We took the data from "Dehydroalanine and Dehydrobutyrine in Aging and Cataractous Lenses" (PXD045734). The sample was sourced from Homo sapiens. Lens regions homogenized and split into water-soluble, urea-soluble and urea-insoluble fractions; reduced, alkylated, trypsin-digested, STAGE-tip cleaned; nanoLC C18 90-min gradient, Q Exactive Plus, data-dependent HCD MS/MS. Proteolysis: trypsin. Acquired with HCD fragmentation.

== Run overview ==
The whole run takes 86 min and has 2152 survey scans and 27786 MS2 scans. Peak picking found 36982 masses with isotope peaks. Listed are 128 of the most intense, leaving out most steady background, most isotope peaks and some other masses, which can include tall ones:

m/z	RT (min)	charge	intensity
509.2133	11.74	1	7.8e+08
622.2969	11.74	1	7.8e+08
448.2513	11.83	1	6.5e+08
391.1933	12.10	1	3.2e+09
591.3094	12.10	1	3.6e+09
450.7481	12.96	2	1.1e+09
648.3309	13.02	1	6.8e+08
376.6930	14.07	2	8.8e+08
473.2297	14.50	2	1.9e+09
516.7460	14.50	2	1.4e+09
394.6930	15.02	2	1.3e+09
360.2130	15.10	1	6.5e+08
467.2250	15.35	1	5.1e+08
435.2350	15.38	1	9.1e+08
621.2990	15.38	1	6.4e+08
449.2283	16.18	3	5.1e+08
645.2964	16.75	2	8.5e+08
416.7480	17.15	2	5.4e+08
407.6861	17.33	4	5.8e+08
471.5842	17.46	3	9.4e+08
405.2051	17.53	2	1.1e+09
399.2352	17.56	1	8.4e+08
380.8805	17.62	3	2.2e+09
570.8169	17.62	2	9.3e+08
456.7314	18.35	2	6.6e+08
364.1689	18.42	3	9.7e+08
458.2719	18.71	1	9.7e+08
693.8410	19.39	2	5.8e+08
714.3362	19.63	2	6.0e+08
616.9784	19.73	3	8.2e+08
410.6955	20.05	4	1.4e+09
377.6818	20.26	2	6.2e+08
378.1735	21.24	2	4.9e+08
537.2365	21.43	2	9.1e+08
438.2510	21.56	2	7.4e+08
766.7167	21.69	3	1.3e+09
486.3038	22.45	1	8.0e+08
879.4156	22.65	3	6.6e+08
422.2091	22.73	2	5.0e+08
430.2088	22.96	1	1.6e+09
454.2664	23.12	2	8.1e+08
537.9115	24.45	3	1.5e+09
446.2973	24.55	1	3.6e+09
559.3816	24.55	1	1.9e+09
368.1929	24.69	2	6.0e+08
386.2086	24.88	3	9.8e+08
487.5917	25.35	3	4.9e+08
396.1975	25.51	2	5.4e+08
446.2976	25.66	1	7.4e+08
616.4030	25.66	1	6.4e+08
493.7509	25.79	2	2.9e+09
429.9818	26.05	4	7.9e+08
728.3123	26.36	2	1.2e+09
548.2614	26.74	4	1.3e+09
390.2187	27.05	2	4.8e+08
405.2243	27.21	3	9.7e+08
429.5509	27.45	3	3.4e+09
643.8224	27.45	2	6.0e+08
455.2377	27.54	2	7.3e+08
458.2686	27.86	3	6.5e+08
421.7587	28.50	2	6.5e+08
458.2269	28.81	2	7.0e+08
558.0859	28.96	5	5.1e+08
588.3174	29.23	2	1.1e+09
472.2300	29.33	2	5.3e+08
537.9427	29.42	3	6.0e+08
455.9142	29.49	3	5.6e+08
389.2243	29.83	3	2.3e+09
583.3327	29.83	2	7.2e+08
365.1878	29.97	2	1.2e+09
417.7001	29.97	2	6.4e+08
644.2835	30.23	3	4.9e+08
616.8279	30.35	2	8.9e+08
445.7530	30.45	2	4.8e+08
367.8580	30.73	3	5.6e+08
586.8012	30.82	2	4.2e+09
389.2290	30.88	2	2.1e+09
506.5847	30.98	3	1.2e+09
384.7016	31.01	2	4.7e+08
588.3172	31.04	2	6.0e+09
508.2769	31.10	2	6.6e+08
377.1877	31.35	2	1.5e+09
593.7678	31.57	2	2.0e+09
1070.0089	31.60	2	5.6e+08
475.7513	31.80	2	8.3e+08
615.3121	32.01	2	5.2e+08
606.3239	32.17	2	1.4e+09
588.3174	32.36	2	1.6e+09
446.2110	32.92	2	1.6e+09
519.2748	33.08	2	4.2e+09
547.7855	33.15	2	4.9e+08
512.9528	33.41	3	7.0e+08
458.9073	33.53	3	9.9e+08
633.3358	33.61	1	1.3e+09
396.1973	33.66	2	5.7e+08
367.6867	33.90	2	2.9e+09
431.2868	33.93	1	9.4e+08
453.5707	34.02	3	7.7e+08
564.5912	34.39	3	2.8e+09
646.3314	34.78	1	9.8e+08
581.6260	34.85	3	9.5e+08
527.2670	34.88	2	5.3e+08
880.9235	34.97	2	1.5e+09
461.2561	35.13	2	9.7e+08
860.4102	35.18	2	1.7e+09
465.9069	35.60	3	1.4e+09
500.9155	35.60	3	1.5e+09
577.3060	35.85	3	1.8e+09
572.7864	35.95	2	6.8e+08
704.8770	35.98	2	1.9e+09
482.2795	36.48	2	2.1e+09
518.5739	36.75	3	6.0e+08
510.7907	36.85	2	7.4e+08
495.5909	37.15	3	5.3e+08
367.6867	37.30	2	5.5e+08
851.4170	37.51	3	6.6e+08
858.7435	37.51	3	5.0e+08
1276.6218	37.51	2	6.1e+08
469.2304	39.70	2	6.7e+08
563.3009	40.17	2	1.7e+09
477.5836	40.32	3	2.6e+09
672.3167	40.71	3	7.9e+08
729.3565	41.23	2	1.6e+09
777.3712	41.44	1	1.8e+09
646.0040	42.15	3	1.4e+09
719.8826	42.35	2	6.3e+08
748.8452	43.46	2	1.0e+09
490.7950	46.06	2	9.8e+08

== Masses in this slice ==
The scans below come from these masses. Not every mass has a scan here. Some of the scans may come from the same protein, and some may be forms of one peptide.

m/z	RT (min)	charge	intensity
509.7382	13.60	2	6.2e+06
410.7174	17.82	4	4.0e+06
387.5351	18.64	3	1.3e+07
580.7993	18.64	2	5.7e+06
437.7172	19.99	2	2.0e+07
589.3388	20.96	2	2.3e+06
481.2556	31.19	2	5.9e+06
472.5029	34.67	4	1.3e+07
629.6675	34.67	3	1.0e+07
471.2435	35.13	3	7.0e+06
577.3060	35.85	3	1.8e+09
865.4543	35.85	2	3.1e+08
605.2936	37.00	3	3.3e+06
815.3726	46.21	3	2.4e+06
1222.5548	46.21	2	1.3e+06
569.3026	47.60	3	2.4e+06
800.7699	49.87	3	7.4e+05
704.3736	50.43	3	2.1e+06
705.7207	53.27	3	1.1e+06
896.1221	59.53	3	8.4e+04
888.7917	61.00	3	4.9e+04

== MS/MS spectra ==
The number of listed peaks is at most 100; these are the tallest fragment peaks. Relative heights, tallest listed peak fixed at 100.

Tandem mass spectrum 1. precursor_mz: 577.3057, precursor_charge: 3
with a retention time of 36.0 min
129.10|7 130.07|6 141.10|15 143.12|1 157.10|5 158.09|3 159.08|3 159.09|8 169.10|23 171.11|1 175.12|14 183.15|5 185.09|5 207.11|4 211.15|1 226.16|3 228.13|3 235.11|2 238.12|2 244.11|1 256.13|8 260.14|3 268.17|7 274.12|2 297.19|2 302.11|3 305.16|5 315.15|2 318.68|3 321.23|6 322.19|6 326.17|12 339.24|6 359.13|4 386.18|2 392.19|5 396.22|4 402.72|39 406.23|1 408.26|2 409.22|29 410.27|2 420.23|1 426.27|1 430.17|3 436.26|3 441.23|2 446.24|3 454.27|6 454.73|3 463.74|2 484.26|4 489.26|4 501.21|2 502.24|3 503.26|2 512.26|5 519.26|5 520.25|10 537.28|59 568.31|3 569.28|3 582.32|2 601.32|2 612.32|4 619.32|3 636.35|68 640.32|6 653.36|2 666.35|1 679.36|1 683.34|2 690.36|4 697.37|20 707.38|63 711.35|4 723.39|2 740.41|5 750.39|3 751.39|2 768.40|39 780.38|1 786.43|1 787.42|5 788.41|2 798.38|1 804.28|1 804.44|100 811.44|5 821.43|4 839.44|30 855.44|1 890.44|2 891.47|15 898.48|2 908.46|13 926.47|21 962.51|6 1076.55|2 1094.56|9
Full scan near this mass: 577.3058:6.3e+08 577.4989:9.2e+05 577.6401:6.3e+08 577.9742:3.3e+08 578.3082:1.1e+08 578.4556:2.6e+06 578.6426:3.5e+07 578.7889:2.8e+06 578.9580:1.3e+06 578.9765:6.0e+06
Proposed sequence: KPIDWGAASPAVQSFR - 0.99
Marked peaks:
internal-PA-CO: 141.10
internal-AV-CO: 143.12
internal-SP-CO: 157.10
y1-NH3+: 158.09
internal-AS: 159.08
imm W: 159.09
internal-PA: 169.10
internal-AV: 171.11
y1+: 175.12
internal-PI-CO: 183.15
internal-SP: 185.09
internal-SF-CO: 207.11
internal-PI: 211.15
b2+: 226.16
internal-VQ: 228.13
internal-SF: 235.11
internal-ASP-H2O: 238.12
internal-WG: 244.11
internal-ASP: 256.13
y4-H2O++: 260.14
internal-PAV: 268.17
internal-DW-CO: 274.12
internal-DW: 302.11
y2-NH3+: 305.16
internal-WGA: 315.15
y5++: 318.68
b3-H2O+: 321.23
y2+: 322.19
internal-PID: 326.17
b3+: 339.24
internal-DWG: 359.13
internal-WGAA: 386.18
y3-NH3+: 392.19
internal-PAVQ: 396.22
y7++: 402.72
y3+: 409.22
b8++: 420.23
a4+: 426.27
internal-DWGA: 430.17
b4-H2O+: 436.26
y8++: 446.24
b4+: 454.27
b9-H2O++: 454.73
b9++: 463.74
b10-H2O++: 503.26
y4-H2O+: 519.26
y4-NH3+: 520.25
y4+: 537.28
internal-PIDWG: 569.28
y5-NH3+: 619.32
y5+: 636.35
b6-H2O+: 679.36
y6-NH3+: 690.36
b6+: 697.37
y6+: 707.38
a7+: 740.41
b7-H2O+: 750.39
b7+: 768.40
y7-H2O+: 786.43
y7-NH3+: 787.42
y7+: 804.44
a8+: 811.44
b8-H2O+: 821.43
b8+: 839.44
y8+: 891.47
a9+: 898.48
b9-H2O+: 908.46
b9+: 926.47
y9+: 962.51
b11-H2O+: 1076.55
b11+: 1094.56

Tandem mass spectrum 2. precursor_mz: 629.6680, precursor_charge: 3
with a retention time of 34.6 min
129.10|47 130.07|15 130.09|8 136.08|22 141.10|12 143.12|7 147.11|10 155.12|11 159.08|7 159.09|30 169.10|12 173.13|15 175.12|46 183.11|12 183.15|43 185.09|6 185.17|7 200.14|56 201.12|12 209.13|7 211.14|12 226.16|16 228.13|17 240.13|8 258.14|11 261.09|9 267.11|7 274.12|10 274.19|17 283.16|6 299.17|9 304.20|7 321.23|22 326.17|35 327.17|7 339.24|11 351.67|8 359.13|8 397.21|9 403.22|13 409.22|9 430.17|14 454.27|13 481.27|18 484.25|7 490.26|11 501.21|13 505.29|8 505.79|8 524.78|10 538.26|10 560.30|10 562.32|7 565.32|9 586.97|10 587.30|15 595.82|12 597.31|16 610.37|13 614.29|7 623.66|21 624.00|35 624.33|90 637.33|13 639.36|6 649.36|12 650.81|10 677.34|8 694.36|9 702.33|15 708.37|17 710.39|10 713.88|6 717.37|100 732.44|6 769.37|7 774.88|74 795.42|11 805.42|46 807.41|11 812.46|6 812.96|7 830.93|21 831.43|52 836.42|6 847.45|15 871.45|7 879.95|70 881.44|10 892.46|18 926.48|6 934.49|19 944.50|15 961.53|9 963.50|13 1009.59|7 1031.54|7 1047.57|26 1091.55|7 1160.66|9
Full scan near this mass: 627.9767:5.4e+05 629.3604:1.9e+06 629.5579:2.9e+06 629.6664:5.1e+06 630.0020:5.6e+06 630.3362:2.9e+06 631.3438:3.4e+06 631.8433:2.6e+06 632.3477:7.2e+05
Against scan 1, the neutral mass is about 157.09 Da heavier. Shared peaks include scan 1's b2+, b3+, b4+, b9+ and y1+. Shifted by that mass, divided by the ion's charge: scan 1's y4+ to 694.36 (y5+ here), y7+ to 961.53 (y8+ here), y7++ to 481.27 (y8++ here), y8++ to 524.78 (y9++ here).
Proposed sequence: KPIDWGAASPAVQ[Deamidated]SFRR - 0.99
Marked peaks:
internal-PA-CO: 141.10
internal-AS: 159.08
imm W: 159.09
internal-PA: 169.10
y1+: 175.12
internal-PI-CO: 183.15
internal-SP: 185.09
b2-NH3+: 209.13
internal-PI: 211.14
b2+: 226.16
y4++: 283.16
b3-H2O+: 321.23
internal-PID: 326.17
internal-AASP: 327.17
b3+: 339.24
internal-DWG: 359.13
internal-PAVQ[Deamidated]: 397.21
internal-DWGA: 430.17
b4+: 454.27
y8++: 481.27
y9++: 524.78
y10++: 560.30
y4+: 565.32
y16+++: 586.97
y11-NH3++: 587.30
y11++: 595.82
precursor-H2O+++: 623.66
precursor-NH3+++: 624.00
y12++: 624.33
y5-NH3+: 677.34
y5+: 694.36
y13-H2O++: 708.37
y13++: 717.37
y14++: 774.88
y15++: 831.43
y16-NH3++: 871.45
y16++: 879.95
b9+: 926.48
y8-NH3+: 944.50
y8+: 961.53
y9-NH3+: 1031.54

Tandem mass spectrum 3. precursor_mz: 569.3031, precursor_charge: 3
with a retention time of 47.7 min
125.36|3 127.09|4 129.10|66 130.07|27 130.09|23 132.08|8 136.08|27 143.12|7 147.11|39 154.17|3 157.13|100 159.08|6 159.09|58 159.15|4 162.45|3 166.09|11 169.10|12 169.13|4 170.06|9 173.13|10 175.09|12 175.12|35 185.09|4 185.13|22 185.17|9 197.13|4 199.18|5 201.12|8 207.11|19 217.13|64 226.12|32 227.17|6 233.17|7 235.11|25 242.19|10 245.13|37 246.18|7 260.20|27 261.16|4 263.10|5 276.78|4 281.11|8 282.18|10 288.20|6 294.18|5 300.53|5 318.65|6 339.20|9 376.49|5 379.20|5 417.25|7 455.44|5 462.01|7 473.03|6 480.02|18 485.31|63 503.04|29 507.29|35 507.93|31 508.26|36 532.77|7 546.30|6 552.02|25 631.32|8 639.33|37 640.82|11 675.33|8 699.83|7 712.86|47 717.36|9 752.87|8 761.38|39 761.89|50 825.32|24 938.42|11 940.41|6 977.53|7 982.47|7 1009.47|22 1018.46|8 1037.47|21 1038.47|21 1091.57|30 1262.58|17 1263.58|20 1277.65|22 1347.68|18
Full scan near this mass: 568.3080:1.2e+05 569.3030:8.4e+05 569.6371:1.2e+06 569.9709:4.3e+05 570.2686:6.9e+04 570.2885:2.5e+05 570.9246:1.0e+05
Proposed sequence: ALPFWNEEIVPQIK, carrying a sodium ion in place of a proton (+21.982 Da) at an undetermined site - 0.90
Marked peaks:
y1-H2O+: 129.10
y1-NH3+: 130.09
y1+: 147.11
a2+: 157.13
imm W: 159.09
b2+: 185.13
y2-H2O+: 242.19
y2+: 260.20
b3+: 282.18
internal-PQI: 339.20
y4+: 485.31
y12+++: 507.93
y12+++ 13C: 508.26
y9++: 546.30
y10++: 639.33
y11++: 712.86
y12-NH3++: 752.87
y12++: 761.38
y12++ 13C: 761.89
internal-PFWNE[Cation:Na]E: 825.32
y8+: 977.53
y9+: 1091.57
y10+: 1277.65

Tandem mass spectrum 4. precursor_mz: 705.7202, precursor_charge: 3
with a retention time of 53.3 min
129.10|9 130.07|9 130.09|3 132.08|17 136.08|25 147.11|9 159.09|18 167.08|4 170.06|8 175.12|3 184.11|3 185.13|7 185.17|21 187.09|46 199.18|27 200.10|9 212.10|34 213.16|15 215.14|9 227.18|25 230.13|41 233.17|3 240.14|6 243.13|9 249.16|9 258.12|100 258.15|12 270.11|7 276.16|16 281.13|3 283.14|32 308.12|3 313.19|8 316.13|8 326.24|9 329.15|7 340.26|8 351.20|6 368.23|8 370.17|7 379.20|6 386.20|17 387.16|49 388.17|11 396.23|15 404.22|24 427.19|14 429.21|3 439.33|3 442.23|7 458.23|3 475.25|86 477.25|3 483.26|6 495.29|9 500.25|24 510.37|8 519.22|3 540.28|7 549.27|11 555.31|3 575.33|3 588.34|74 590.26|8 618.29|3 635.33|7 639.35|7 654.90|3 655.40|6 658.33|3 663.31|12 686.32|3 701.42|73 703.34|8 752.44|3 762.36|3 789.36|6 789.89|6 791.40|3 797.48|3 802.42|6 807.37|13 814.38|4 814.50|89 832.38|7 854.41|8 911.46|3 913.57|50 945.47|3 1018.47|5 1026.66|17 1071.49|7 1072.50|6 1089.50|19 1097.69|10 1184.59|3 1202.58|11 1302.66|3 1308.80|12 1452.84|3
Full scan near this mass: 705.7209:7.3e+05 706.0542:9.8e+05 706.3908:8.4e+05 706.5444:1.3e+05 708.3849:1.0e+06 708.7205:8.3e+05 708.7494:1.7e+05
Proposed sequence: AWELYGSPNALVLLIAQEK - 0.99
Marked peaks:
y1-H2O+: 129.10
y1-NH3+: 130.09
imm Y: 136.08
y1+: 147.11
imm W: 159.09
internal-PN-CO: 184.11
internal-AL: 185.13
internal-LV-CO: 185.17
internal-LL-CO: 199.18
internal-AQ: 200.10
internal-PN: 212.10
internal-LV: 213.16
internal-EL-CO: 215.14
internal-LL: 227.18
a2+: 230.13
internal-EL: 243.13
b2+: 258.12
y2-H2O+: 258.15
y2+: 276.16
internal-PNA: 283.14
internal-YGS: 308.12
internal-IAQ: 313.19
internal-WE: 316.13
internal-LVL: 326.24
internal-AQE: 329.15
internal-LLI: 340.26
internal-SPNA: 370.17
y3-H2O+: 386.20
b3+: 387.16
internal-PNAL: 396.23
y3+: 404.22
internal-WEL: 429.21
internal-LVLL: 439.33
internal-IAQE: 442.23
y4-NH3+: 458.23
y4+: 475.25
internal-PNALV: 495.29
b4+: 500.25
y5+: 588.34
y12++: 654.90
b5+: 663.31
y6+: 701.42
b7-H2O+: 789.36
y7-NH3+: 797.48
b7+: 807.37
y7+: 814.50
y8+: 913.57
b9+: 1018.47
y9+: 1026.66
b10-H2O+: 1071.49
b10+: 1089.50
y10+: 1097.69
b11-H2O+: 1184.59
b11+: 1202.58
y12+: 1308.80
y14+: 1452.84

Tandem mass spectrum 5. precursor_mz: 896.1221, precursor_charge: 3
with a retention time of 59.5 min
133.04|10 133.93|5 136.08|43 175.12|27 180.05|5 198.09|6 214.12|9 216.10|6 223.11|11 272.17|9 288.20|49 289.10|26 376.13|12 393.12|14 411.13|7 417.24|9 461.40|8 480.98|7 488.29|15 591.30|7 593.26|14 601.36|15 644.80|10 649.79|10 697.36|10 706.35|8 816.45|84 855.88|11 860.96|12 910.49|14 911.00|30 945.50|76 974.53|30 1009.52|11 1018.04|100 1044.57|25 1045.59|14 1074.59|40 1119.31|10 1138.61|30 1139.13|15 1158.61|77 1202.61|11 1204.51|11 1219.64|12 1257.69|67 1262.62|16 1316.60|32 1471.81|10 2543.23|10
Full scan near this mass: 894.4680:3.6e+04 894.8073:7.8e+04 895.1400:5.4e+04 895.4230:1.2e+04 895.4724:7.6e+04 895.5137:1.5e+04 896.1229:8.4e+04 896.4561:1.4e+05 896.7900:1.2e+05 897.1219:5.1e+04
Proposed sequence: no reliable match

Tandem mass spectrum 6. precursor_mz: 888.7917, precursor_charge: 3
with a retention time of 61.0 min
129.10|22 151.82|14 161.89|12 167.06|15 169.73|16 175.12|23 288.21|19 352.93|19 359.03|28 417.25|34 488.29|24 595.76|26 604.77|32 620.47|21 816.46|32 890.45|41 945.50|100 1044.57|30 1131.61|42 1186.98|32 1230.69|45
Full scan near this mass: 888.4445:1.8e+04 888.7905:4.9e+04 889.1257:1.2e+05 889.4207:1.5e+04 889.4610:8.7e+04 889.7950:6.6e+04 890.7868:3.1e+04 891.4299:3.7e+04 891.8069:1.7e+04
Proposed sequence: YSC[Carbamidomethyl]QLNQVQSLIVSVESQLAEIR - 0.90
Marked peaks:
y1+: 175.12
y2+: 288.21
y3+: 417.25
y4+: 488.29
y7+: 816.46
y8+: 945.50
y9+: 1044.57
y10+: 1131.61
y11+: 1230.69

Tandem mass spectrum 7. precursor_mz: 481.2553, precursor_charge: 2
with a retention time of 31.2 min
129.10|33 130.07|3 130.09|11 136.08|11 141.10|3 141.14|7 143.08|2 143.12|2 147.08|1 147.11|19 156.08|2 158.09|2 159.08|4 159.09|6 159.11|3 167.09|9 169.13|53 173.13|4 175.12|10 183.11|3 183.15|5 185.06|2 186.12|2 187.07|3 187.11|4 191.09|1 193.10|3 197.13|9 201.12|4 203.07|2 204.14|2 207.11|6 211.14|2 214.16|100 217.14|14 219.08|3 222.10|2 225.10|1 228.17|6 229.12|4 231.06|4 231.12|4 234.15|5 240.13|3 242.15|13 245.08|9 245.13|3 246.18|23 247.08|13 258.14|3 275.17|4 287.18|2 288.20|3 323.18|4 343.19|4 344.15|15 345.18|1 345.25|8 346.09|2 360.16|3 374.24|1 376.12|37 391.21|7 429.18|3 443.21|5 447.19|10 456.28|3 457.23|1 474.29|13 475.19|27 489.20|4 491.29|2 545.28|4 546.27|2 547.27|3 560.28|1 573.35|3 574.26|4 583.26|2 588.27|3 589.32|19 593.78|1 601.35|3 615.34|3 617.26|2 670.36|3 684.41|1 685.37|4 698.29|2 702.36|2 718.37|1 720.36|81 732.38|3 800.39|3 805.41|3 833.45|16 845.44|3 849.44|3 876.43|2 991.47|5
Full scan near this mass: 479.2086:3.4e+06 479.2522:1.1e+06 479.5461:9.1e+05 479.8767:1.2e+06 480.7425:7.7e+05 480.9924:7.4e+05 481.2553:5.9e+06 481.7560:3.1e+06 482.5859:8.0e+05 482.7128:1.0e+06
Proposed sequence: [Carbamidomethyl]-ALMDEVVK - 0.85
Marked peaks:
y1-H2O+: 129.10
y1-NH3+: 130.09
y1+: 147.11
a2+: 214.16
y2-H2O+: 228.17
b2+: 242.15
y2+: 246.18
internal-DEV: 344.15
y3+: 345.25
internal-LMD: 360.16
internal-MDE: 376.12
internal-DEVV: 443.21
y4-H2O+: 456.28
y4+: 474.29
internal-MDEV: 475.19
y5+: 589.32
b5+: 617.26
y6-H2O+: 702.36
y6+: 720.36
y7+: 833.45

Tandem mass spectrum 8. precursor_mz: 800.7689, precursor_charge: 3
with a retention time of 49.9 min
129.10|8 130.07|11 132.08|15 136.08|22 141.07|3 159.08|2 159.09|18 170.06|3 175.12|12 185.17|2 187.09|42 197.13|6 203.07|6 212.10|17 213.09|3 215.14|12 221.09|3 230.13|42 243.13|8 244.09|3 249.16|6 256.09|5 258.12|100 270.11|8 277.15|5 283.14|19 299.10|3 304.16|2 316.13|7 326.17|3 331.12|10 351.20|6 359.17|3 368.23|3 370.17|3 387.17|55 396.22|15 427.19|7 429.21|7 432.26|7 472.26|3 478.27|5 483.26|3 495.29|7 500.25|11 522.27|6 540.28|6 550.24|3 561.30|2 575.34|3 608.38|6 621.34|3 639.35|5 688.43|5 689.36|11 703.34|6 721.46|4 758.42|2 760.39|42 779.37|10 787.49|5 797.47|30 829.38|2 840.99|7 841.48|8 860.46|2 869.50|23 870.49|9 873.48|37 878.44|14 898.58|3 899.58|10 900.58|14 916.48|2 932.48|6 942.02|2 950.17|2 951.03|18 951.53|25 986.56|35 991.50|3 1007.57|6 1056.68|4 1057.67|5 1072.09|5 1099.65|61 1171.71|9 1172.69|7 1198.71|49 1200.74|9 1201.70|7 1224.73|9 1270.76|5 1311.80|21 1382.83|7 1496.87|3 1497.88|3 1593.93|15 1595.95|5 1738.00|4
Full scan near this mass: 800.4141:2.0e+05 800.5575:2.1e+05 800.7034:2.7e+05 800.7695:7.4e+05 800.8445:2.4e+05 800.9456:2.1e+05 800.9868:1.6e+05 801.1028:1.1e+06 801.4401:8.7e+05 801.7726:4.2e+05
Relative to scan 4, this peptide measures about 285.15 Da heavier. Recurring here: that scan's b2+, b3+ and b4+. Shifted by that mass: that scan's y1+ to 432.26 (y3+ here), y2+ to 561.30 (y4+ here), y3+ to 689.36 (y5+ here), y4+ to 760.39 (y6+ here), y5+ to 873.48 (y7+ here).
Proposed sequence: AWELYGSPNALVLLIAQEKER - 0.99
Marked peaks:
imm Y: 136.08
imm W: 159.09
y1+: 175.12
internal-PN: 212.10
internal-EL-CO: 215.14
internal-YG: 221.09
a2+: 230.13
internal-EL: 243.13
internal-LY-CO: 249.16
b2+: 258.12
internal-LY: 277.15
internal-PNA: 283.14
y2+: 304.16
internal-WE: 316.13
a3+: 359.17
internal-SPNA: 370.17
b3+: 387.17
internal-PNAL: 396.22
internal-WEL: 429.21
y3+: 432.26
a4+: 472.26
internal-PNALV: 495.29
b4+: 500.25
y4+: 561.30
internal-PNALVL: 608.38
y5+: 689.36
y6+: 760.39
y14++: 797.47
y15++: 840.99
y15++ 13C: 841.48
y16++: 869.50
y7+: 873.48
y17-H2O++: 942.02
y17++: 951.03
y17++ 13C: 951.53
y8+: 986.56
y18++: 1007.57
y19++: 1072.09
y9+: 1099.65
y10+: 1198.71
y11+: 1311.80
y12+: 1382.83
y13+: 1496.87
y13+ 13C: 1497.88
y14+: 1593.93
y16+: 1738.00

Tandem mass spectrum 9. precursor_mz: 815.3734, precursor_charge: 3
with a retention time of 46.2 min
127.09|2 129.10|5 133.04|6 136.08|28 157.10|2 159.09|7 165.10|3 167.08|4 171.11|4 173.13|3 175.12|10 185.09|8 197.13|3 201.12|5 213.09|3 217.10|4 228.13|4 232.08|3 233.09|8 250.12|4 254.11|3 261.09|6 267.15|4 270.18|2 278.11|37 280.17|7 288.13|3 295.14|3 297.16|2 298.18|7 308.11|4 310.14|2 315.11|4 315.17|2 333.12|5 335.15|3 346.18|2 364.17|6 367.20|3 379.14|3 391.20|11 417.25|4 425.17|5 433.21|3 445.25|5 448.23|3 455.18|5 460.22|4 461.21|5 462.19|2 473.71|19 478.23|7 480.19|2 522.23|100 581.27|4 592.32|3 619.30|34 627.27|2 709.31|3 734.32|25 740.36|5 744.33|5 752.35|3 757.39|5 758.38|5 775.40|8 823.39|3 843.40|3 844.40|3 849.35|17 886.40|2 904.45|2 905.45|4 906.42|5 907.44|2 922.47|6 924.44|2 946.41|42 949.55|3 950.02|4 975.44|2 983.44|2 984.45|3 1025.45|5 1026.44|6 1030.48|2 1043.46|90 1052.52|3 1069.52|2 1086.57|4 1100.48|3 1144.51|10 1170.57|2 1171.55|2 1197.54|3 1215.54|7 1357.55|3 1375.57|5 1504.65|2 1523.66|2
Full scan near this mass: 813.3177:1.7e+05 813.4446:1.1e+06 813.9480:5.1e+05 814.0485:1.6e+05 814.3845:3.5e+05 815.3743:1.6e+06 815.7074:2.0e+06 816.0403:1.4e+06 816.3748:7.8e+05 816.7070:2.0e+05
Proposed sequence: YNLSPSIFFC[Carbamidomethyl]ATPPDDGNLC[Carbamidomethyl]R - 0.99
Marked peaks:
imm C(cam): 133.04
imm Y: 136.08
internal-SP-CO: 157.10
internal-SP-H2O: 167.08
internal-LS-CO: 173.13
y1+: 175.12
internal-SP: 185.09
internal-LS: 201.12
internal-PD: 213.09
internal-NL: 228.13
internal-C[Carbamidomethyl]A: 232.08
a2+: 250.12
b2-NH3+: 261.09
internal-FF-CO: 267.15
b2+: 278.11
internal-LSP-H2O: 280.17
internal-FF: 295.14
internal-NLS-H2O: 297.16
internal-LSP: 298.18
internal-FC[Carbamidomethyl]: 308.11
internal-PPD: 310.14
internal-C[Carbamidomethyl]AT-H2O: 315.11
internal-NLS: 315.17
internal-C[Carbamidomethyl]AT: 333.12
y2+: 335.15
internal-ATPP: 367.20
internal-FC[Carbamidomethyl]A: 379.14
b3+: 391.20
internal-PPDD: 425.17
internal-PSIF: 445.25
y3+: 448.23
internal-FFC[Carbamidomethyl]: 455.18
b4-H2O+: 460.22
b4-NH3+: 461.21
y8++: 473.71
b4+: 478.23
internal-FC[Carbamidomethyl]AT: 480.19
y9++: 522.23
y5+: 619.30
y6+: 734.32
internal-PSIFFC[Carbamidomethyl]: 752.35
b7-H2O+: 757.39
b7+: 775.40
y7+: 849.35
b8-H2O+: 904.45
b8-NH3+: 905.45
b8+: 922.47
y8+: 946.41
y9-H2O+: 1025.45
y9-NH3+: 1026.44
y9+: 1043.46
b9-NH3+: 1052.52
y10+: 1144.51
y11-H2O+: 1197.54
y11+: 1215.54
y12+: 1375.57

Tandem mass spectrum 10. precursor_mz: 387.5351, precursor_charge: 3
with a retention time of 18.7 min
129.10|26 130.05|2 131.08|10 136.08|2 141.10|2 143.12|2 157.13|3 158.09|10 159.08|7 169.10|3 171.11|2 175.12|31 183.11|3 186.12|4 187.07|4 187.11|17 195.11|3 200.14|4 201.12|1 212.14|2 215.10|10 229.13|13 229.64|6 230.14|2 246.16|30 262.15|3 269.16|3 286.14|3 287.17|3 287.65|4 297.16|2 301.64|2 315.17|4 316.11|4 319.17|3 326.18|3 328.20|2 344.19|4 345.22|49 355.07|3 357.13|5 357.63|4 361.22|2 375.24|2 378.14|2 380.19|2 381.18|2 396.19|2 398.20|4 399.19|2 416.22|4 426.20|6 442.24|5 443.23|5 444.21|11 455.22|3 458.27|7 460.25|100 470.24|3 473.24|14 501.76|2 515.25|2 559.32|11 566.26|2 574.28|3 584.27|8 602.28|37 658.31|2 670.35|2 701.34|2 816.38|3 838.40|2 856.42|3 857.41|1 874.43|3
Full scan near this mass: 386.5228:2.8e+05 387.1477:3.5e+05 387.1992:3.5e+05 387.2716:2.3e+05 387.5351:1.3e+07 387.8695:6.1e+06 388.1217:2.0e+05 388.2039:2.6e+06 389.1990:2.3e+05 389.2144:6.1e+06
Proposed sequence: SAKGEEVDVAR - 0.99
Marked peaks:
a2+: 131.08
internal-VA-CO: 143.12
y1-NH3+: 158.09
b2+: 159.08
internal-VA: 171.11
y1+: 175.12
internal-KG: 186.12
internal-GE: 187.07
internal-VD-CO: 187.11
internal-AK: 200.14
internal-VD: 215.10
y2-NH3+: 229.13
y2+: 246.16
b3-H2O+: 269.16
internal-DVA: 286.14
b3+: 287.17
internal-KGE-H2O: 297.16
b6++: 301.64
internal-KGE: 315.17
internal-GEE: 316.11
b4-H2O+: 326.18
y3-NH3+: 328.20
b4+: 344.19
y3+: 345.22
y4-H2O+: 442.24
y4-NH3+: 443.23
internal-KGEE: 444.21
b5-H2O+: 455.22
y4+: 460.25
b5+: 473.24
y9++: 501.76
y5+: 559.32
a6+: 574.28
b6-H2O+: 584.27
b6+: 602.28
y6-H2O+: 670.35
b7+: 701.34
b8+: 816.38
y8-H2O+: 856.42
y8-NH3+: 857.41
y8+: 874.43

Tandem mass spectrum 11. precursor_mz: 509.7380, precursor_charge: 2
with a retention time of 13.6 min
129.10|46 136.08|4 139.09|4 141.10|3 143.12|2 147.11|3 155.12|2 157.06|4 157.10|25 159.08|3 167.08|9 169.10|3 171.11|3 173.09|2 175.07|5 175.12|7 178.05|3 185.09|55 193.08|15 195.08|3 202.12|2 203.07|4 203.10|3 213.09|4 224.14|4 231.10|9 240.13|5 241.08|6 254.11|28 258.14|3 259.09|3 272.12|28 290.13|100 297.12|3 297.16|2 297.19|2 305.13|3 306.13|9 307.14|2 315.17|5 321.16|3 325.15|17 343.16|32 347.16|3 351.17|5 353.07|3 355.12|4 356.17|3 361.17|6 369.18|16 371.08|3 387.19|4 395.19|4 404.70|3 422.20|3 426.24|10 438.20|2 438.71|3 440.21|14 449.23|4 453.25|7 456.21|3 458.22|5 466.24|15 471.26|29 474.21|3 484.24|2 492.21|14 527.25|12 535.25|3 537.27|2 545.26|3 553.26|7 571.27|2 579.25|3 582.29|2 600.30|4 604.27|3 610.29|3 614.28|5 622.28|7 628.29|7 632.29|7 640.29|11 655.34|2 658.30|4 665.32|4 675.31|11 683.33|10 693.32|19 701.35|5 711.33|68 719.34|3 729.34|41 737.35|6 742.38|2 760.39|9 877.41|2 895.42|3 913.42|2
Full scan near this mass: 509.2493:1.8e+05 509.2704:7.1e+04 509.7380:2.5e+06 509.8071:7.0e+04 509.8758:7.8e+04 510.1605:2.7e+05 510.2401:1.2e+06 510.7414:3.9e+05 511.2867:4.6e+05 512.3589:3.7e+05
Proposed sequence: TSTAPSSPGVD - 0.98
Marked peaks:
b3-H2O+: 272.12
b3+: 290.13
b4-H2O+: 343.16
b4+: 361.17
y4-H2O+: 369.18
y4+: 387.19
b5-H2O+: 440.21
y5-H2O+: 456.21
b5+: 458.22
y5+: 474.21
b6-H2O+: 527.25
b6+: 545.26
b7-H2O+: 614.28
b7+: 632.29
y7-H2O+: 640.29
y7+: 658.30
a8+: 701.35
b8-H2O+: 711.33
b8+: 729.34

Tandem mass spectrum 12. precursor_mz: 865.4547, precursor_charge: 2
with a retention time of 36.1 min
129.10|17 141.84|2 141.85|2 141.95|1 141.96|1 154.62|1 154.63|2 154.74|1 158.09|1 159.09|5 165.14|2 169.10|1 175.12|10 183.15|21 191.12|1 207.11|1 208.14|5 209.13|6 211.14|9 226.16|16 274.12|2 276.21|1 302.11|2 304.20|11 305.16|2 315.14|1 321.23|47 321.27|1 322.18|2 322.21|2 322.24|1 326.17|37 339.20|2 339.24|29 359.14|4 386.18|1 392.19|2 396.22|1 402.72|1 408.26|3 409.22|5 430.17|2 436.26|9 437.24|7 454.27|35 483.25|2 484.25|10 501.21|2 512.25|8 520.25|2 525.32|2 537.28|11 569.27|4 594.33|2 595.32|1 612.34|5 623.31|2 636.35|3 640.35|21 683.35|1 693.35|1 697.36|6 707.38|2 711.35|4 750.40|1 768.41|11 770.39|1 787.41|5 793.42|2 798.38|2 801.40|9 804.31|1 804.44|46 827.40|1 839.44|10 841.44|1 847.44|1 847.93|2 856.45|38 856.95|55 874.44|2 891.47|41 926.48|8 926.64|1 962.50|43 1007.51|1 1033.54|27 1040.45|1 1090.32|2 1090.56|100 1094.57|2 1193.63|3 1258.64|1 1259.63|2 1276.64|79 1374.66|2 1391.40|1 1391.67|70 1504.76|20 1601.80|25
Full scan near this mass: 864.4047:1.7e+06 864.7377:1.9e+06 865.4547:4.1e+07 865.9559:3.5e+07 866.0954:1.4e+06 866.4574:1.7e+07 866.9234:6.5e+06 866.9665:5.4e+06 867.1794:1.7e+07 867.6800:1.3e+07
The same neutral mass as scan 1, at another charge and at about the same time. Shared peaks include that scan's y1+, y3+, y4+, y5+, y6+, y7+, y8+ and y9+.
Proposed sequence: KPIDWGAASPAVQSFR - 0.99
Marked peaks:
y1-NH3+: 158.09
imm W: 159.09
internal-PA: 169.10
y1+: 175.12
internal-PI-CO: 183.15
b2-H2O+: 208.14
b2-NH3+: 209.13
internal-PI: 211.14
b2+: 226.16
internal-DW-CO: 274.12
internal-DW: 302.11
y2-NH3+: 305.16
internal-WGA: 315.14
b3-H2O+: 321.23
b3-NH3+: 322.21
internal-PID: 326.17
b3+: 339.24
internal-DWG: 359.14
internal-WGAA: 386.18
y3-NH3+: 392.19
internal-PAVQ: 396.22
y3+: 409.22
internal-DWGA: 430.17
b4-H2O+: 436.26
b4-NH3+: 437.24
b4+: 454.27
internal-PAVQS: 483.25
internal-PIDW: 512.25
y4-NH3+: 520.25
y4+: 537.28
internal-PIDWG: 569.27
b5-NH3+: 623.31
y5+: 636.35
b5+: 640.35
b6+: 697.36
y6+: 707.38
b7-H2O+: 750.40
b7+: 768.41
y7-NH3+: 787.41
y15++: 801.40
y7+: 804.44
b8+: 839.44
precursor-H2O++: 856.45
precursor-NH3++: 856.95
y8-NH3+: 874.44
y8+: 891.47
b9+: 926.48
y9+: 962.50
y10+: 1033.54
y11+: 1090.56
b11+: 1094.57
b12+: 1193.63
y12-H2O+: 1258.64
y12-H2O+ 13C: 1259.63
y12+: 1276.64
y13+: 1391.67
y14+: 1504.76
y15+: 1601.80

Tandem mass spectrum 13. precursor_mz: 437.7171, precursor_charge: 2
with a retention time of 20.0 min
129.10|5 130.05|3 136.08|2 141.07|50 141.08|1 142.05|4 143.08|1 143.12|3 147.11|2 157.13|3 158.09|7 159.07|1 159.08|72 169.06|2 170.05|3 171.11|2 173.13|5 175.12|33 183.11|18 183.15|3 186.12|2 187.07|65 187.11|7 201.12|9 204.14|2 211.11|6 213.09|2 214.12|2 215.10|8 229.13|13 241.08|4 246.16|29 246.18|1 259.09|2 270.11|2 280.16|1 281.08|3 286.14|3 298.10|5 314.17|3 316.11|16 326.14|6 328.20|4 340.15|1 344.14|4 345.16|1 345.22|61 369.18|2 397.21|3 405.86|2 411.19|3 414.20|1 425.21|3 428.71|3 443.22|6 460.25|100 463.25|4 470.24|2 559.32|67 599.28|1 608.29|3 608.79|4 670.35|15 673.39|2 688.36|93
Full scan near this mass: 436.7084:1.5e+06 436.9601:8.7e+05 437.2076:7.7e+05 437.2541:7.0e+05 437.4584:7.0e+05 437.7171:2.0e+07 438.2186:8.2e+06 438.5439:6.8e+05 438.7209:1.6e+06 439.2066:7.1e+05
Against scan 10, this peptide measures about 286.16 Da lighter. The peaks in common include scan 10's y1+, y2+, y3+, y4+ and y5+. Moved by the same mass: that scan's b5+ to 187.07 (b2+ here), b6+ to 316.11 (b3+ here).
Proposed sequence: GEEVDVAR - 0.99
Marked peaks:
internal-VA-CO: 143.12
y1-NH3+: 158.09
a2+: 159.08
b2-H2O+: 169.06
internal-VA: 171.11
y1+: 175.12
b2+: 187.07
internal-VD-CO: 187.11
internal-VD: 215.10
y2-NH3+: 229.13
internal-EE-H2O: 241.08
y2+: 246.16
internal-EE: 259.09
y5++: 280.16
internal-DVA: 286.14
b3-H2O+: 298.10
internal-VDV: 314.17
b3+: 316.11
internal-EVD-H2O: 326.14
y3-NH3+: 328.20
internal-EVD: 344.14
y3+: 345.22
precursor-H2O++: 428.71
y4-NH3+: 443.22
y4+: 460.25
y5+: 559.32
y6-H2O+: 670.35
y6+: 688.36

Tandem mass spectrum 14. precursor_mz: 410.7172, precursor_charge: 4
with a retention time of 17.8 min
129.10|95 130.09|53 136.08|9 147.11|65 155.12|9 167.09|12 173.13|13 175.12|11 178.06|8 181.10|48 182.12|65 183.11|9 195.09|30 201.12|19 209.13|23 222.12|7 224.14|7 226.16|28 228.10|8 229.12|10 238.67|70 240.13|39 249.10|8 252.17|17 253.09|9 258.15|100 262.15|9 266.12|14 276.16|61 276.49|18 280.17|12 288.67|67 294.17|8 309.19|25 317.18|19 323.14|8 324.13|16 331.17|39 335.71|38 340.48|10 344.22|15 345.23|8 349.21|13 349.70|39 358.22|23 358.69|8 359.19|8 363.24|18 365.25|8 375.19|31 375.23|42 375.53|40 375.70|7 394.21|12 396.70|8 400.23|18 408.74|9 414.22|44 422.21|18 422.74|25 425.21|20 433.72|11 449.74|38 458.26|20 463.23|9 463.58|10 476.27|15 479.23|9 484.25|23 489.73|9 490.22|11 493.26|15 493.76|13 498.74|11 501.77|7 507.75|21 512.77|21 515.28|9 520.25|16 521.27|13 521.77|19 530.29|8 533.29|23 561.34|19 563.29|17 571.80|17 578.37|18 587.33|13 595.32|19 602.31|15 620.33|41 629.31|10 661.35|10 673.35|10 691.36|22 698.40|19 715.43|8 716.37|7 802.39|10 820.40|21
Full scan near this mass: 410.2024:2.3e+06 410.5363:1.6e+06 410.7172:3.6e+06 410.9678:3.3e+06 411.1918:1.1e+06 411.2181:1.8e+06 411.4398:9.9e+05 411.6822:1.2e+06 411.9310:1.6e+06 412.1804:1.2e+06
Proposed sequence: [Carbamidomethyl]-KPMVLGHEASGTVEK - 0.45 or KPM[Carbamidomethyl]VLGHEASGTVEK - 0.30 or KPMVLGH[Carbamidomethyl]EASGTVEK - 0.05
Marked peaks for the first candidate:
y1-H2O+: 129.10
y1-NH3+: 130.09
y1+: 147.11
y2-H2O+: 258.15
y2+: 276.16
internal-GHE: 324.13
y3+: 375.23
b3+: 414.22
y4-H2O+: 458.26
y4+: 476.27
y9++: 479.23
y10-H2O++: 498.74
b9-H2O++: 501.77
y10++: 507.75
y5-H2O+: 515.28
y5+: 533.29
y6-H2O+: 602.31
y6+: 620.33
y7-H2O+: 673.35
y7+: 691.36
y8-H2O+: 802.39
y8+: 820.40

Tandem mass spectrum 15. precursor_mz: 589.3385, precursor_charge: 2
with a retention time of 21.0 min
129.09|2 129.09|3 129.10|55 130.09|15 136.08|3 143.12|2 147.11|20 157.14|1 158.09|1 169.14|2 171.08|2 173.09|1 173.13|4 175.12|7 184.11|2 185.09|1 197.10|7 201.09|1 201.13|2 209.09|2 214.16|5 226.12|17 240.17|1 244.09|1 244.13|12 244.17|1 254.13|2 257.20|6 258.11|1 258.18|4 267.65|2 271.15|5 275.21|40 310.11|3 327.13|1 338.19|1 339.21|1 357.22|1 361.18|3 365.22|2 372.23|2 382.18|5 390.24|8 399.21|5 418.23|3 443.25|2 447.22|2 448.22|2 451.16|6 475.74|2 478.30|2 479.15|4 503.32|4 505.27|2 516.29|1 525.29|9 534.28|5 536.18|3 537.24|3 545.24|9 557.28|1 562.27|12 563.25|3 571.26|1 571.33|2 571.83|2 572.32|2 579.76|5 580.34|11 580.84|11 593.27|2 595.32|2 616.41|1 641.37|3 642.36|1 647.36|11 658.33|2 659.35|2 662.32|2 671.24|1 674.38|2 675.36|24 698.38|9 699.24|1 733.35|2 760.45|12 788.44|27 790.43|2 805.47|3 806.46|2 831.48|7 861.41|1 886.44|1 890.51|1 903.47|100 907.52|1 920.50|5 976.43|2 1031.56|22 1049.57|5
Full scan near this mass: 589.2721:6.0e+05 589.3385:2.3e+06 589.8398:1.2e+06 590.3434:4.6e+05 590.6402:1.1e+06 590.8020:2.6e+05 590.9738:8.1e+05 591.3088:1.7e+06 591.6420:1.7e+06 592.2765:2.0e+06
Proposed sequence: [Carbamidomethyl]-GRQYLLDKK - 0.70
Marked peaks:
y1-H2O+: 129.10
y1-NH3+: 130.09
imm Y: 136.08
y1+: 147.11
internal-DK: 244.13
b2-NH3+: 254.13
y2-H2O+: 257.20
y2-NH3+: 258.18
b2+: 271.15
y2+: 275.21
b5++: 338.19
y3-H2O+: 372.23
b3-NH3+: 382.18
y3+: 390.24
b3+: 399.21
y4+: 503.32
b8++: 516.29
a4+: 534.28
b4-NH3+: 545.24
b4+: 562.27
y5+: 616.41
a5+: 647.36
b5-NH3+: 658.33
b5+: 675.36
a6+: 760.45
b6+: 788.44
b7-NH3+: 886.44
y7-NH3+: 890.51
b7+: 903.47
y7+: 907.52
b8+: 1031.56

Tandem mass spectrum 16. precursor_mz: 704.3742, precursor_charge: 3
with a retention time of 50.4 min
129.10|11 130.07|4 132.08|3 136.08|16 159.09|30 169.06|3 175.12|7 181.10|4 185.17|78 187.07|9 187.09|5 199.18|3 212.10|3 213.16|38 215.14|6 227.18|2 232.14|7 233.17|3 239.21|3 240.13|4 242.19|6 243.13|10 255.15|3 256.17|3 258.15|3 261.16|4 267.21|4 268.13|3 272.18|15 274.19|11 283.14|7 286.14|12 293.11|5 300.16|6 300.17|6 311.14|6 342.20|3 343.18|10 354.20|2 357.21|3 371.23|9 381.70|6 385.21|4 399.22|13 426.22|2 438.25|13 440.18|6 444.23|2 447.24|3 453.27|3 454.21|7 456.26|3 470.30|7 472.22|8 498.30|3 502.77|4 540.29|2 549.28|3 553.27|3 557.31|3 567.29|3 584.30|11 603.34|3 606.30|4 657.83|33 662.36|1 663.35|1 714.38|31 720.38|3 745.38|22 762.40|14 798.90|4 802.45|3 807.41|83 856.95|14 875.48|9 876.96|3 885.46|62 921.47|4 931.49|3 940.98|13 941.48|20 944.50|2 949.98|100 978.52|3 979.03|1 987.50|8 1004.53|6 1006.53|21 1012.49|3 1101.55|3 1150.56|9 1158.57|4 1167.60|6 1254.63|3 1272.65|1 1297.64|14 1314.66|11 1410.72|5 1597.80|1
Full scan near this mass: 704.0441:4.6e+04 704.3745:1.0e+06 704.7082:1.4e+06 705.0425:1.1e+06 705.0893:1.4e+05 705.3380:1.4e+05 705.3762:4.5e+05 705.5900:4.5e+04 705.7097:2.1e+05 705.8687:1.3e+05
Proposed sequence: VLEGVWIFYELPNYRGR - 0.99
Marked peaks:
imm Y: 136.08
imm W: 159.09
internal-EG-H2O: 169.06
y1+: 175.12
a2+: 185.17
internal-EG: 187.07
internal-PN: 212.10
b2+: 213.16
internal-LE-CO: 215.14
y2+: 232.14
internal-IF-CO: 233.17
internal-LE: 243.13
internal-IF: 261.16
internal-WI-CO: 272.18
internal-FY-CO: 283.14
internal-YE: 293.11
internal-WI: 300.17
internal-FY: 311.14
b3+: 342.20
internal-GVW: 343.18
a4+: 371.23
y6++: 381.70
b4+: 399.22
y7++: 438.25
internal-FYE: 440.18
internal-WIF: 447.24
internal-GVWI: 456.26
a5+: 470.30
internal-EGVW: 472.22
b5+: 498.30
y8++: 502.77
y9++: 584.30
y10++: 657.83
y11++: 714.38
y6-NH3+: 745.38
y6+: 762.40
y12-NH3++: 798.90
y12++: 807.41
y13++: 856.95
y7+: 875.48
y14-NH3++: 876.96
y14++: 885.46
b15-H2O++: 931.49
y15-H2O++: 940.98
y15-NH3++: 941.48
y15++: 949.98
y8-NH3+: 987.50
y8+: 1004.53
y16++: 1006.53
y9-NH3+: 1150.56
y9+: 1167.60
y10-NH3+: 1297.64
y10+: 1314.66
y11-NH3+: 1410.72

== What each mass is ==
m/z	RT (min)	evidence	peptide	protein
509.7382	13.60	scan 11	TSTAPSSPGVD	CTNND2
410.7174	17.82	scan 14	[Carbamidomethyl]-KPMVLGHEASGTVEK (site uncertain)	SORD
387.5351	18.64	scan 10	SAKGEEVDVAR	DDAH1
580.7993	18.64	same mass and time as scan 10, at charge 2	SAKGEEVDVAR	DDAH1
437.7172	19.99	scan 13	GEEVDVAR	DDAH1
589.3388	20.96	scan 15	[Carbamidomethyl]-GRQYLLDKK (uncertain)	CRYGS, if the peptide is right
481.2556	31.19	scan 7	[Carbamidomethyl]-ALMDEVVK	PGK1
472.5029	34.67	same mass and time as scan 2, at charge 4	KPIDWGAASPAVQ[Deamidated]SFRR	CRYGS
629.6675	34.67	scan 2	KPIDWGAASPAVQ[Deamidated]SFRR	CRYGS
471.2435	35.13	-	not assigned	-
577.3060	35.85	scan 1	KPIDWGAASPAVQSFR	CRYGS
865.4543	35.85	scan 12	KPIDWGAASPAVQSFR	CRYGS
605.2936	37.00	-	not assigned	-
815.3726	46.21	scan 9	YNLSPSIFFC[Carbamidomethyl]ATPPDDGNLC[Carbamidomethyl]R	SORD
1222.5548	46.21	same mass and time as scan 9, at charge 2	YNLSPSIFFC[Carbamidomethyl]ATPPDDGNLC[Carbamidomethyl]R	SORD
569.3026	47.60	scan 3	ALPFWNEEIVPQIK plus a sodium ion in place of a proton (+21.982 Da), site not determined	PGAM1 (or a close relative)
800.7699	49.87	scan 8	AWELYGSPNALVLLIAQEKER	GSS
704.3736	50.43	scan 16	VLEGVWIFYELPNYRGR	CRYGS
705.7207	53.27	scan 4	AWELYGSPNALVLLIAQEK	GSS
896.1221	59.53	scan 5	not assigned	-
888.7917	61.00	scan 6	YSC[Carbamidomethyl]QLNQVQSLIVSVESQLAEIR	-

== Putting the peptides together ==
- Scans 1, 2, 12 and 16: 3 peptides of Gamma-crystallin S (CRYGS, P22914). These scans cover residues 132-148 and 159-175 of its 178 residues. Scan 15 may belong here too.
- Scans 4 and 8: 2 peptides of Glutathione synthetase (GSS, P48637). These scans cover residues 195-215 of its 474 residues.
- Scans 9 and 14: 2 peptides of Sorbitol dehydrogenase (SORD, Q00796). These scans cover residues 64-78 and 111-131 of its 357 residues.
- Scans 10 and 13: 2 peptides of N(G),N(G)-dimethylarginine dimethylaminohydrolase 1 (DDAH1, O94760). These scans cover residues 32-42 of its 285 residues.